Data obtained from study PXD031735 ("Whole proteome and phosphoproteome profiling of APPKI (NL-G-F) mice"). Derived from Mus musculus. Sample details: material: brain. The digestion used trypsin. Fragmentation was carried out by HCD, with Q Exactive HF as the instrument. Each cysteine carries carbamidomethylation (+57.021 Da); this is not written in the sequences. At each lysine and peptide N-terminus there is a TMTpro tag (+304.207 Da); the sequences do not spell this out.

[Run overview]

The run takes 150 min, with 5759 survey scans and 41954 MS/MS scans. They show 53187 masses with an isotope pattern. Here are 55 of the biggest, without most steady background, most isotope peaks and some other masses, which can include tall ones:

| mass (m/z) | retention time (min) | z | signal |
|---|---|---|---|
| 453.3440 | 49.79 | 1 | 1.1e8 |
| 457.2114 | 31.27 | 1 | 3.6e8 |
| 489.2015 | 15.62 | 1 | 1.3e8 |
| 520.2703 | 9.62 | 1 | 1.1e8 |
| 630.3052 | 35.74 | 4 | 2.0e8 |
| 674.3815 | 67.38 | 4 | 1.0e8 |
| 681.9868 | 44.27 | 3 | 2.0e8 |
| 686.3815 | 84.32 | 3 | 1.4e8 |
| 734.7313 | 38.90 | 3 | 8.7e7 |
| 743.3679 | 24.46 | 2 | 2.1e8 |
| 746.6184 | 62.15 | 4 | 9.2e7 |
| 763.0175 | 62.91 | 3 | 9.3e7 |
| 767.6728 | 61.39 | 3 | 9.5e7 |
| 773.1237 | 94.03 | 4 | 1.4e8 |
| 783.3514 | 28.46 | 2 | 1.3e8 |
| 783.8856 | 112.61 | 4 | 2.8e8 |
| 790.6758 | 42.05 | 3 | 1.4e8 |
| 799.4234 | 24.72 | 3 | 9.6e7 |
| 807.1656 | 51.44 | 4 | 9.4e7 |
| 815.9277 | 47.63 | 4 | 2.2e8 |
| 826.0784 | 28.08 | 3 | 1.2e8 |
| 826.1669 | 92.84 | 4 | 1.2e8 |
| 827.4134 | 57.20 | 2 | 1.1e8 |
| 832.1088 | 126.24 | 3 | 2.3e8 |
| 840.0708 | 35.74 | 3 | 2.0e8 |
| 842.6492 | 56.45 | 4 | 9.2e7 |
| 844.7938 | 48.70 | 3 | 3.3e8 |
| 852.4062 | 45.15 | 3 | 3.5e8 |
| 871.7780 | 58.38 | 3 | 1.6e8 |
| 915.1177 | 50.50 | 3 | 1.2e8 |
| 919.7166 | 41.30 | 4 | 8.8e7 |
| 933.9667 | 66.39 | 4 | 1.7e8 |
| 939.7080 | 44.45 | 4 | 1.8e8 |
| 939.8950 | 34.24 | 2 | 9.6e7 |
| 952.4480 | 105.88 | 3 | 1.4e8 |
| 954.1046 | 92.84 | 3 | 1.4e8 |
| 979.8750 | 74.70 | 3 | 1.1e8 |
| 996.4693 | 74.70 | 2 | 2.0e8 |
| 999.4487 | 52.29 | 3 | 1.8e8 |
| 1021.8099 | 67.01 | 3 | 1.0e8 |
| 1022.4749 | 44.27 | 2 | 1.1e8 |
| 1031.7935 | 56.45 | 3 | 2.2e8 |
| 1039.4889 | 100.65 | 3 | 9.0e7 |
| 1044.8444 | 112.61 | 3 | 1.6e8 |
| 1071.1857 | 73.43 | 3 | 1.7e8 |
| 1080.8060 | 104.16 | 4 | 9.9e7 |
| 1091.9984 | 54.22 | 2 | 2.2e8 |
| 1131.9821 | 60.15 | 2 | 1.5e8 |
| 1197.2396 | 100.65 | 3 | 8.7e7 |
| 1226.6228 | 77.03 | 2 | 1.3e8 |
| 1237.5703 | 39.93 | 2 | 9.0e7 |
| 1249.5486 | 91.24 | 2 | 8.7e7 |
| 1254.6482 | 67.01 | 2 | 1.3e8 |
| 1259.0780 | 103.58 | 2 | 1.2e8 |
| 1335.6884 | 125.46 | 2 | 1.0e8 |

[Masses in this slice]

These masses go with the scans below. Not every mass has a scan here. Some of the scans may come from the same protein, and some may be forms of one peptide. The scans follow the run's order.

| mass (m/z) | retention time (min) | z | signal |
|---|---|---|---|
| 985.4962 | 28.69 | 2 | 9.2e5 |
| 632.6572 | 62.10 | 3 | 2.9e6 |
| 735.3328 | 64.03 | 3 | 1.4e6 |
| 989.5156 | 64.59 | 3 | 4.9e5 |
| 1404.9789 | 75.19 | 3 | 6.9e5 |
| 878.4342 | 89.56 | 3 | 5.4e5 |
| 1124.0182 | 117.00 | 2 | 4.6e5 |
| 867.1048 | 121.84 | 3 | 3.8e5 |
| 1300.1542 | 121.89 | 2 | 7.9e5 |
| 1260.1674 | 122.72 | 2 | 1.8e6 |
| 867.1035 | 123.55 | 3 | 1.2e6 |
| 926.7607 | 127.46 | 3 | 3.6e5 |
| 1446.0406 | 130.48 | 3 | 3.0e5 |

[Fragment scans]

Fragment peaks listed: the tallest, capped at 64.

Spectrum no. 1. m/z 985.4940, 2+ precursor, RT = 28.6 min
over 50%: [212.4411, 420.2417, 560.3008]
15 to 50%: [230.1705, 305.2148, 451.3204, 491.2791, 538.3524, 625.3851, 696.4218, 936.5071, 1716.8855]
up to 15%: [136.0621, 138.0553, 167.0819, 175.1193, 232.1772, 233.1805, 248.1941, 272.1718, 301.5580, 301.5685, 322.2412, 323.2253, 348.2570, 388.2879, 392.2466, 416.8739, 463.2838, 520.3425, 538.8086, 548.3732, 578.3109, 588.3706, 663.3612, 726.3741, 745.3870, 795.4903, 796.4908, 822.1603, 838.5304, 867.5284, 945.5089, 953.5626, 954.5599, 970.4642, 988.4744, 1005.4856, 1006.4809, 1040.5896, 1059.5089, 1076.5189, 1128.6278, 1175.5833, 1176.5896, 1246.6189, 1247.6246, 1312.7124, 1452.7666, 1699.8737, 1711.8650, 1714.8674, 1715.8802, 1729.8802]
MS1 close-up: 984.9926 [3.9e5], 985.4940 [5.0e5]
Fragment annotation: y1 +K at 451.3204, y2 +S at 538.3524, y3 +S at 625.3851, y4 +A at 696.4218, y5 +V at 795.4903, y7 +SA at 953.5626, y8 +S at 1040.5896, b1 +D at 420.2417, b2 +A at 491.2791, b3 +S at 578.3109, y2-H2O at 520.3425, b3-H2O at 560.3008, b8-H3PO4 at 1005.4856, b9-H3PO4 at 1076.5189, b10-H3PO4 at 1175.5833, b11-H3PO4 at 1246.6189, a1 at 392.2466, a2 at 463.2838, intact tag at 305.2148, y5 M+1 at 796.4908, y7 M+1 at 954.5599, b8-H3PO4 M+1 at 1006.4809, b10-H3PO4 M+1 at 1176.5896, b11-H3PO4 M+1 at 1247.6246
Peptide candidates:
1. DASPS(ph)SSSAVASSK as its M+1 isotope (low)
2. DASPSS(ph)SSAVASSK as its M+1 isotope (very low)
3. DAS(ph)PSSSSAVASSK as its M+1 isotope (very low)
Protein: Periphilin-1 (Pphln1, Q8K2H1)

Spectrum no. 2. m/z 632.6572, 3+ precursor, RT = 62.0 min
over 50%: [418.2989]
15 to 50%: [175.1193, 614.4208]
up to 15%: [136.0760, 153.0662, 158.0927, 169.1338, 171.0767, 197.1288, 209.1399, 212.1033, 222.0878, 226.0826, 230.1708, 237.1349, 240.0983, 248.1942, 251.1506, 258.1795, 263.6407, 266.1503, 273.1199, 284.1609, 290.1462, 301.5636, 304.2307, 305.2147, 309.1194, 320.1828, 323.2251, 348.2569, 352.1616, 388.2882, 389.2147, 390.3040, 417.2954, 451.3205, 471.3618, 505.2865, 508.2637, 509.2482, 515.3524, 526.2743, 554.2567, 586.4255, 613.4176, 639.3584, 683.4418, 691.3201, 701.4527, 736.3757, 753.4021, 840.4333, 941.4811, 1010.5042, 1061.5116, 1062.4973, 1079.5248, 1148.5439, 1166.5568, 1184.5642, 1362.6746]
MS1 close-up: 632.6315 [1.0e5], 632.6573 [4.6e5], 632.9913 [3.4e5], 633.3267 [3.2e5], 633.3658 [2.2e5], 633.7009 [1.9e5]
Fragment annotation: y1 +R at 175.1193, y2 +D at 290.1462, y3 +V at 389.2147, y4 +H at 526.2743, y4++ at 263.6407, y5 +L at 639.3584, y5++ at 320.1828, y6 +N at 753.4021, y7 +S at 840.4333, y8 +T at 941.4811, b1 +L at 418.2989, b2 +P at 515.3524, b3 +V at 614.4208, b4 +S at 701.4527, y1-NH3 at 158.0927, y2-NH3 at 273.1199, y4-H2O at 508.2637, y4-NH3 at 509.2482, y6-NH3 at 736.3757, y9-H3PO4 at 1010.5042, y11-H3PO4 at 1184.5642, b4-H2O at 683.4418, a1 at 390.3040, a3 at 586.4255, int(PV-CO) at 169.1338, int(PV) at 197.1288, int(HV-CO) at 209.1399, int(HV) at 237.1349, int(LH) at 251.1506, int(PVS-H2O) at 266.1503, int(PVS) at 284.1609, int(HVD) at 352.1616, intact tag at 305.2147
Peptide candidates:
1. LPVSSS(ph)TSNLHVDR (medium)
2. LPVSS(ph)STSNLHVDR (very low)
Protein: Tetratricopeptide repeat protein 7B (Ttc7b, E9Q6P5)

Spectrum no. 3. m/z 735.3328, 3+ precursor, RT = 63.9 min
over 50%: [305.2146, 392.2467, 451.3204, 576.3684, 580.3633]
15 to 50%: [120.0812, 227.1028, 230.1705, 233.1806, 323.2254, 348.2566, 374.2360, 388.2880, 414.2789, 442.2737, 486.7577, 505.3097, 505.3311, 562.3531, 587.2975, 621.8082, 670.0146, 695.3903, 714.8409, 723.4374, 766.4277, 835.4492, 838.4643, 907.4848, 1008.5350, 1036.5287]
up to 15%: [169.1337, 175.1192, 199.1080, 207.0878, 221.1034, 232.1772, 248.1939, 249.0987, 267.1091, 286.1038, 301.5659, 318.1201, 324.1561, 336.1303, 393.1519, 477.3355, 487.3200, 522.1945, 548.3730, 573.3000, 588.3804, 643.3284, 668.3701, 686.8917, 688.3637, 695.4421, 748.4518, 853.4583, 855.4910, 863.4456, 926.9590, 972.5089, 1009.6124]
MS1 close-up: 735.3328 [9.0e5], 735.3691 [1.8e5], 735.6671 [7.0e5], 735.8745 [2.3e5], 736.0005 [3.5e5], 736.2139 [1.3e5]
Fragment annotation: y1 +K at 451.3204, y2 +E at 580.3633, y3 +D at 695.3903, y4 +A at 766.4277, b1 +S at 392.2467, b2 +L at 505.3311, b3 +A at 576.3684, b4 +F at 723.4374, b5 +D at 838.4643, y2-H2O at 562.3531, y5-H3PO4 at 835.4492, y6-H3PO4 at 972.5089, y6-H3PO4++ at 486.7577, b2-H2O at 487.3200, b6-H3PO4 at 907.4848, b7-H3PO4 at 1036.5287, b8-H3PO4++ at 587.2975, a2 at 477.3355, a3 at 548.3730, a4 at 695.4421, int(EH-H2O) at 249.0987, int(EH) at 267.1091, immonium F at 120.0812, intact tag at 305.2146
Peptide candidates:
1. SLAFDS(ph)EHS(ph)ADEK (high)
Protein: Histone-lysine N-methyltransferase, H3 lysine-36 specific (Nsd1, O88491)

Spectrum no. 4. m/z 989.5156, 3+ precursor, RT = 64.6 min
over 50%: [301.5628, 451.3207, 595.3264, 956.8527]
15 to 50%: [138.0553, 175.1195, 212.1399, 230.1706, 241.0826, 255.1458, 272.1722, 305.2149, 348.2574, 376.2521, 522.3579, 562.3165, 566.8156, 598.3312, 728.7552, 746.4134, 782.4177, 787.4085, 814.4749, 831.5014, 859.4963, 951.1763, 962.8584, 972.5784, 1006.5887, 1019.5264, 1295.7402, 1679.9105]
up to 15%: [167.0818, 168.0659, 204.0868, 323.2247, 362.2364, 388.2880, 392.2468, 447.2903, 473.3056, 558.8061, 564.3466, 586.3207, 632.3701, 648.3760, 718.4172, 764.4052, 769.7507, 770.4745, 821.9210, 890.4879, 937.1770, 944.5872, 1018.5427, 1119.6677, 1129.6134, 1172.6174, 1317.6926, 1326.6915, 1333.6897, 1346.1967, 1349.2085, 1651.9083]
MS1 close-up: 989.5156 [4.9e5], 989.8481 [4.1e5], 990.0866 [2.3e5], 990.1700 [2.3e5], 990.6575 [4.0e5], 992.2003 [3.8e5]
Fragment annotation: y1 +R at 175.1195, y2 +P at 272.1722, y6 at 598.3312, y8 +PS at 782.4177, y11++ +PPR at 566.8156, y12++ +G at 595.3264, y16++ at 787.4085, b1 +A at 376.2521, b2 +A at 447.2903, b3 +D at 562.3165, b4 +R at 718.4172, b5 +L at 831.5014, y2-NH3 at 255.1458, y8-H2O at 764.4052, y10-NH3 at 1018.5427, y12-NH3 at 1172.6174, y12-H2O++ at 586.3207, y17-H3PO4++ at 821.9210, y21-H3PO4++ at 1019.5264, b5-NH3 at 814.4749, b10-H3PO4 at 1295.7402, b10-H3PO4++ at 648.3760, b14-H3PO4 at 1679.9105, a1 at 348.2574, parent-H3PO4+++ at 956.8527, intact tag at 305.2149
Peptide candidates:
1. AADRLPNLAS(ph)PSAEGPPRPSPGTAPR (high)
Protein: Target of Myb1 membrane trafficking protein (Tom1, O88746)
Likely also present: GAAQNIIPASTGAAK, 2+, precursor 989.58. Ions: y1 at 451.3207, y2 at 522.3579, b4 at 632.3701, b5 at 746.4134, b6 at 859.4963, b7 at 972.5784, y8 at 1006.5887, y9 at 1119.6677

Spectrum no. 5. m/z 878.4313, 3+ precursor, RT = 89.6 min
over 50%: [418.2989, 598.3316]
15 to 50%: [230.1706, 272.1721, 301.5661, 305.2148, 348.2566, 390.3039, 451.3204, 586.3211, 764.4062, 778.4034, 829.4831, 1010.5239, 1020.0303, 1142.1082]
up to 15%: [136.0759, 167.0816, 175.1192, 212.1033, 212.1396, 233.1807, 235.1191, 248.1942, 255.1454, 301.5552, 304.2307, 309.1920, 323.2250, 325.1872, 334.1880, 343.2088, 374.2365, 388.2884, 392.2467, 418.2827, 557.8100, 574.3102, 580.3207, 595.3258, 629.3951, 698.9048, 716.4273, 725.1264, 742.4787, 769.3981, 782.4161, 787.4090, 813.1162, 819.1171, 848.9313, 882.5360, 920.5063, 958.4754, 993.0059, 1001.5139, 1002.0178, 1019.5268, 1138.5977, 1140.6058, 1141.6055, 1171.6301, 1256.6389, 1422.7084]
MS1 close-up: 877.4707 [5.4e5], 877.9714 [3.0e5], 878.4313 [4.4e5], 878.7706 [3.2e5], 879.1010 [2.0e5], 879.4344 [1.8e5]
Against scan 4, this peptide measures about 333.25 Da lighter. The peaks in common include scan 4's y1, y2 and y6.
Fragment annotation: y1 +R at 175.1192, y2 +P at 272.1721, y3 +A at 343.2088, y6 +PGT at 598.3316, b1 +L at 418.2989, b3 +PN at 629.3951, b4 +L at 742.4787, y2-NH3 at 255.1454, y6-H2O at 580.3207, y8-H3PO4 at 764.4062, y9-H3PO4 at 920.5063, y11-H3PO4++ at 557.8100, y12-H3PO4 at 1171.6301, y12-H3PO4++ at 586.3211, y16-H3PO4++ at 778.4034, b6-H3PO4 at 882.5360, a1 at 390.3039, int(PN) at 212.1033, int(PNL) at 325.1872, intact tag at 305.2148
Peptide candidates:
1. LPNLAS(ph)PSAEGPPRPS(ph)PGTAPR (high)
Protein: Target of Myb1 membrane trafficking protein (Tom1, O88746)

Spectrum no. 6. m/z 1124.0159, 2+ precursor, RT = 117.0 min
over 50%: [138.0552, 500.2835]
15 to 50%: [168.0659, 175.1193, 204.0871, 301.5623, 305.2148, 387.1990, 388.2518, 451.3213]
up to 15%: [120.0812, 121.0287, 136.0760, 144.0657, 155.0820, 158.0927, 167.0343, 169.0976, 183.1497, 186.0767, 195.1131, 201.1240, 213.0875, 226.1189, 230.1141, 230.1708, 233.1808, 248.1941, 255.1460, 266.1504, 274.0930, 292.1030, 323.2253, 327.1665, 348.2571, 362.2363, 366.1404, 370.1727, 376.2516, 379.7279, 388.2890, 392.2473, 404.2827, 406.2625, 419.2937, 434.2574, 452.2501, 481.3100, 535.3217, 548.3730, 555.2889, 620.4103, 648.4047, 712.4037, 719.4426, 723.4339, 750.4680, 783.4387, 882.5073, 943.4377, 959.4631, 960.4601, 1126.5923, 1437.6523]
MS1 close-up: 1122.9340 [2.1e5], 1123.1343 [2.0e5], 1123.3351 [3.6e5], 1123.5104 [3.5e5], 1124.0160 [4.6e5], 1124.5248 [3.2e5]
Fragment annotation: y1 +R at 175.1193, y3 +PD at 387.1990, y4 +I at 500.2835, b1 +M(ox) at 452.2501, b3 +FL at 712.4037, b4 +A at 783.4387, y1-NH3 at 158.0927, y3-NH3 at 370.1727, y8-H2O at 959.4631, b2-CH4SO at 535.3217, b3-CH4SO at 648.4047, b4-CH4SO at 719.4426, immonium F at 120.0812, immonium Y at 136.0760, intact tag at 305.2148, y8-H2O M+1 at 960.4601
Peptide candidates:
1. M(ox)FLAY(ph)QDQSFDIPDR as its M+1 isotope (low)
2. M(ox)FLAYQDQS(ph)FDIPDR as its M+1 isotope (very low)
Protein: Lysosomal-trafficking regulator (Lyst, P97412)

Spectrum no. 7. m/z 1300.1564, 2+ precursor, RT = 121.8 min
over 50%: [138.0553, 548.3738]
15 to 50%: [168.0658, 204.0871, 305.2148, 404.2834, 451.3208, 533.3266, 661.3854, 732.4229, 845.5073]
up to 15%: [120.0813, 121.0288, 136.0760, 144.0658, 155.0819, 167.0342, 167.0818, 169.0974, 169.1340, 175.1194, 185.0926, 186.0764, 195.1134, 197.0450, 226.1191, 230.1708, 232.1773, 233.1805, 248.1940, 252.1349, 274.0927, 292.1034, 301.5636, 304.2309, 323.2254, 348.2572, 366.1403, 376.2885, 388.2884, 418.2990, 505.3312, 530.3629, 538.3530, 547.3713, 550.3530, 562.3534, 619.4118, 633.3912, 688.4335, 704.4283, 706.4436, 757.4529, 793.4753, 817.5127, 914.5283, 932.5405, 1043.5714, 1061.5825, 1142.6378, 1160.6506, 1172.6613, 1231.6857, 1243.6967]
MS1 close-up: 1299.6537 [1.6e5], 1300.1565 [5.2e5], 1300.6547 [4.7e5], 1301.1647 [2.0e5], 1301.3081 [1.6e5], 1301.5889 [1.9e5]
Fragment annotation: y1 +K at 451.3208, y2 +P at 548.3738, y3 +A at 619.4118, y4 +S at 706.4436, y5 +S at 793.4753, b1 +V at 404.2834, b2 +E at 533.3266, b3 +Q at 661.3854, b4 +A at 732.4229, b5 +L at 845.5073, b6 +S at 932.5405, b7 +E at 1061.5825, b8 +V at 1160.6506, b9 +A at 1231.6857, y2-H2O at 530.3629, y4-H2O at 688.4335, b6-H2O at 914.5283, b7-H2O at 1043.5714, b8-H2O at 1142.6378, a1 at 376.2885, a2 at 505.3312, a3 at 633.3912, a4 at 704.4283, a5 at 817.5127, int(AP) at 169.0974, intact tag at 305.2148
Peptide candidates:
1. VEQALSEVAS(ph)S(ph)LQSSAPK (fairly high)
Protein: Tetratricopeptide repeat protein 7B (Ttc7b, E9Q6P5)

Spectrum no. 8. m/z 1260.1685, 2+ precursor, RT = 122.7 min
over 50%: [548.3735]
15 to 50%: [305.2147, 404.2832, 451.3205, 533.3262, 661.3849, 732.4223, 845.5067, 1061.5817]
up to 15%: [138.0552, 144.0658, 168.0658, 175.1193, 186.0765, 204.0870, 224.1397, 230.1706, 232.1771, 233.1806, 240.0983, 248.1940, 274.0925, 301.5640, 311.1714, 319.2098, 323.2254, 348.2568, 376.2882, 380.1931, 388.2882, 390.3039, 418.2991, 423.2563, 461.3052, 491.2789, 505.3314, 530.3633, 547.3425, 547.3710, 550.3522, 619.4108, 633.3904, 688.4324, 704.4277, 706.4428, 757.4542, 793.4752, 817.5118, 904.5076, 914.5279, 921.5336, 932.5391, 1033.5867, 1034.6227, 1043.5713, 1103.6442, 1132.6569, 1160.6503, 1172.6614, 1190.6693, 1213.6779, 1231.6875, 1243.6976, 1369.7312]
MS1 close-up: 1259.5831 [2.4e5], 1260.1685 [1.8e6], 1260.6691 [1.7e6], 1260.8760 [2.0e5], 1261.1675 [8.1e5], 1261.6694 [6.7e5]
Relative to scan 7, this peptide measures about 79.98 Da lighter. The peaks in common include that scan's b7, b8, b9, y1, y2, y3, y4 and y5.
Fragment annotation: y1 +K at 451.3205, y2 +P at 548.3735, y3 +A at 619.4108, y4 +S at 706.4428, y5 +S at 793.4752, y6 +Q at 921.5336, y7 +L at 1034.6227, b1 +V at 404.2832, b2 +E at 533.3262, b3 +Q at 661.3849, b4 +A at 732.4223, b5 +L at 845.5067, b6 +S at 932.5391, b7 +E at 1061.5817, b8 +V at 1160.6503, b9 +A at 1231.6875, y2-H2O at 530.3633, y4-H2O at 688.4324, y6-NH3 at 904.5076, y8-H3PO4 at 1103.6442, y9-H3PO4 at 1190.6693, b6-H2O at 914.5279, b7-H2O at 1043.5713, b9-H2O at 1213.6779, a1 at 376.2882, a2 at 505.3314, a3 at 633.3904, a4 at 704.4277, a5 at 817.5118, a7 at 1033.5867, a8 at 1132.6569, intact tag at 305.2147
Peptide candidates:
1. VEQALSEVASS(ph)LQSSAPK (medium)
2. VEQALSEVAS(ph)SLQSSAPK (very low)
Protein: Tetratricopeptide repeat protein 7B (Ttc7b, E9Q6P5)

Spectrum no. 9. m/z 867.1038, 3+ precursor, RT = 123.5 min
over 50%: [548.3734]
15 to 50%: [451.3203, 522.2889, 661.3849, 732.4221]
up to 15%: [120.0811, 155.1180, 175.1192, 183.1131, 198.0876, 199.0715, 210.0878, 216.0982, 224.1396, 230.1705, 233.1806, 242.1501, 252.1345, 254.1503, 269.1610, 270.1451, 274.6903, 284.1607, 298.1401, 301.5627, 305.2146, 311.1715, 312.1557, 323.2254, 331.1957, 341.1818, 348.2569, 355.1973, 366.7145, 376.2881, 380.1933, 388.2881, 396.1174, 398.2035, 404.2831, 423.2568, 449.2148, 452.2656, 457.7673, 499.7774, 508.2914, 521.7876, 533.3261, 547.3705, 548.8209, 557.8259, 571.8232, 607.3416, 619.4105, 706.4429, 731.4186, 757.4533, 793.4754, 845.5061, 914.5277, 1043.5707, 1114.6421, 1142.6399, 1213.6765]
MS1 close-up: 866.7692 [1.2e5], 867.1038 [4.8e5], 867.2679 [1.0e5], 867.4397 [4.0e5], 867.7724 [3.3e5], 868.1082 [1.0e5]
Same neutral mass as scan 7, in a different charge state, but 2 min later. A modification may sit on another residue here, which would move the fragments between the two sites. Shared peaks include scan 7's b3, b4, b5, y1, y2, y3, y4 and y5.
Fragment annotation: y1 +K at 451.3203, y2 +P at 548.3734, y2++ at 274.6903, y3 +A at 619.4105, y4 +S at 706.4429, y5 +S at 793.4754, b1 +V at 404.2831, b2 +E at 533.3261, b3 +Q at 661.3849, b4 +A at 732.4221, b5 +L at 845.5061, y6-H2O++ at 452.2656, b6-H3PO4 at 914.5277, b7-H3PO4 at 1043.5707, b8-H3PO4 at 1142.6399, b9-H3PO4 at 1213.6765, a1 at 376.2881, int(QS-H2O) at 198.0876, int(QS) at 216.0982, int(LQ) at 242.1501, int(S(ph)EV) at 396.1174, intact tag at 305.2146
Peptide candidates:
1. VEQALS(ph)EVASS(ph)LQSSAPK (low)
2. VEQALS(ph)EVAS(ph)SLQSSAPK (very low)
Protein: Tetratricopeptide repeat protein 7B (Ttc7b, E9Q6P5)

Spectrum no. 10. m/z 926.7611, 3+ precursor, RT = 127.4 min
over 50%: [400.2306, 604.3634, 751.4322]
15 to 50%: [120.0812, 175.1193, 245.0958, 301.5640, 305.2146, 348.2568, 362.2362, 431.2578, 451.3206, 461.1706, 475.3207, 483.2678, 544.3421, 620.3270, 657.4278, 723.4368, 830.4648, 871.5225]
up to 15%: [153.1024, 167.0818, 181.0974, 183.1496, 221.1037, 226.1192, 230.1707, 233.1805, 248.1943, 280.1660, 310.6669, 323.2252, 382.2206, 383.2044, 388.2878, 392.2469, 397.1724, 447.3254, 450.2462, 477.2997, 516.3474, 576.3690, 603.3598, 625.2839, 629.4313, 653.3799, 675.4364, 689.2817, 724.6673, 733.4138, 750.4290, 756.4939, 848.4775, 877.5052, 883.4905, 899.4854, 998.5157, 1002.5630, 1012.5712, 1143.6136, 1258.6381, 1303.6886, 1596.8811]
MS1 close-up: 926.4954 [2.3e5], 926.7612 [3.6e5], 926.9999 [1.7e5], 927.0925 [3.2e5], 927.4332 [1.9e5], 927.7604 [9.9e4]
Fragment annotation: y1 +R at 175.1193, y3 +PQ at 400.2306, b1 +G at 362.2362, b2 +L at 475.3207, b3 +E at 604.3634, b4 +F at 751.4322, b5 +P at 848.4775, y3-H2O at 382.2206, y3-NH3 at 383.2044, y4-H3PO4 at 483.2678, y5-H3PO4 at 620.3270, y5-H3PO4++ at 310.6669, a2 at 447.3254, a3 at 576.3690, a4 at 723.4368, int(PQ) at 226.1192, int(PM(ox)) at 245.0958, int(PM(ox)TD) at 461.1706, int(PM(ox)TDLD) at 689.2817, immonium F at 120.0812, intact tag at 305.2146
Peptide candidates:
1. GLEFPM(ox)TDLDMLS(ph)PIHT(ph)PQR (fairly high)
Protein: Target of Myb1 membrane trafficking protein (Tom1, O88746)

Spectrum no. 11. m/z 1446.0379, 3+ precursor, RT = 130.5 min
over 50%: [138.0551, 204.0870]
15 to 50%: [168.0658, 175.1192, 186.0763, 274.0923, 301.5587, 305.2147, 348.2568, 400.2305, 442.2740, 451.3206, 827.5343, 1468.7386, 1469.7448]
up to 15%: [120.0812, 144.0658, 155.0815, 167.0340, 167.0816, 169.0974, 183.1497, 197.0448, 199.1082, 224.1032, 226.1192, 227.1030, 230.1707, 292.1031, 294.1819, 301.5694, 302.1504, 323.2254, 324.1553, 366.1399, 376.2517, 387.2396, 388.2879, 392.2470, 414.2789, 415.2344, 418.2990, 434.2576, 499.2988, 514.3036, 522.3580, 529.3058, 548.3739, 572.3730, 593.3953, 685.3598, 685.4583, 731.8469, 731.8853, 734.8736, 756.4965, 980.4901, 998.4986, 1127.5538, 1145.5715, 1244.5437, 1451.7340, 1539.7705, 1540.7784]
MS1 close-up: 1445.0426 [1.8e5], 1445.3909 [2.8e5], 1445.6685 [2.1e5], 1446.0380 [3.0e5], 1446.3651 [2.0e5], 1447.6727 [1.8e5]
Fragment annotation: y1 +R at 175.1192, y3 +PQ at 400.2305, y4 +V at 499.2988, y14 at 1468.7386, y14++ at 734.8736, y15 +A at 1539.7705, b1 +H at 442.2740, b2 +S at 529.3058, b4-H2O at 685.3598, b8-H2O at 998.4986, a1 at 414.2789, int(PGF) at 302.1504, int(PPE) at 324.1553, int(PGFL) at 415.2344, int(PGFLV) at 514.3036, immonium F at 120.0812, intact tag at 305.2147, y14 M+1 at 1469.7448, y15 M+1 at 1540.7784
Peptide candidates:
1. HSSSGGQAFPS(ph)PGFLVIS(ph)PSAFTAAPPEGTSSSNIVPQR as its M+2 isotope (very low)
2. HSSS(ph)GGQAFPSPGFLVIS(ph)PSAFTAAPPEGTSSSNIVPQR as its M+2 isotope (very low)
3. HSSS(ph)GGQAFPS(ph)PGFLVISPSAFTAAPPEGTSSSNIVPQR as its M+2 isotope (very low)
4. HSS(ph)SGGQAFPSPGFLVIS(ph)PSAFTAAPPEGTSSSNIVPQR as its M+2 isotope (very low)
Protein: Lysosomal-trafficking regulator (Lyst, P97412), if the peptide is right

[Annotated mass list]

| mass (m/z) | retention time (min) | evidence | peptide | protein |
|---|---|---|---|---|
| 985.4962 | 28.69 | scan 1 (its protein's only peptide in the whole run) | DASPS(ph)SSSAVASSK as its M+1 isotope (site uncertain) | Pphln1 (rests on one peptide) |
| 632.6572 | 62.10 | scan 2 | LPVSSS(ph)TSNLHVDR (site uncertain) | Ttc7b |
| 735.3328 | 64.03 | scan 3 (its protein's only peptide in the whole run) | SLAFDS(ph)EHS(ph)ADEK | Nsd1 (rests on one peptide) |
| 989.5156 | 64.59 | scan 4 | AADRLPNLAS(ph)PSAEGPPRPSPGTAPR | Tom1 |
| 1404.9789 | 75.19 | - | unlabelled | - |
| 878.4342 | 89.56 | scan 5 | LPNLAS(ph)PSAEGPPRPS(ph)PGTAPR | Tom1 |
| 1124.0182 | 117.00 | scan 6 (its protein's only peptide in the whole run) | M(ox)FLAY(ph)QDQSFDIPDR as its M+1 isotope (site uncertain) | Lyst (rests on one peptide) |
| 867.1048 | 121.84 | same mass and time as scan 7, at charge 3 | VEQALSEVAS(ph)S(ph)LQSSAPK | Ttc7b |
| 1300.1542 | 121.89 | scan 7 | VEQALSEVAS(ph)S(ph)LQSSAPK | Ttc7b |
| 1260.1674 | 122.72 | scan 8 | VEQALSEVASS(ph)LQSSAPK (site uncertain) | Ttc7b |
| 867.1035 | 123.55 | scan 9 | VEQALS(ph)EVASS(ph)LQSSAPK (site uncertain) | Ttc7b |
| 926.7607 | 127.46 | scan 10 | GLEFPM(ox)TDLDMLS(ph)PIHT(ph)PQR | Tom1 |
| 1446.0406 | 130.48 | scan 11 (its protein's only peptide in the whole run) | HSSSGGQAFPS(ph)PGFLVIS(ph)PSAFTAAPPEGTSSSNIVPQR as its M+2 isotope (only a guess) | Lyst, if the peptide is right (rests on one peptide) |

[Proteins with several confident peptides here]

- Scans 2, 7, 8 and 9: 2 peptides of Tetratricopeptide repeat protein 7B (Ttc7b, E9Q6P5). These scans cover residues 155-168 and 668-685 of its 843 residues.
- Scans 4, 5 and 10: 3 peptides of Target of Myb1 membrane trafficking protein (Tom1, O88746). These scans cover residues 148-167 and 453-478 of its 492 residues.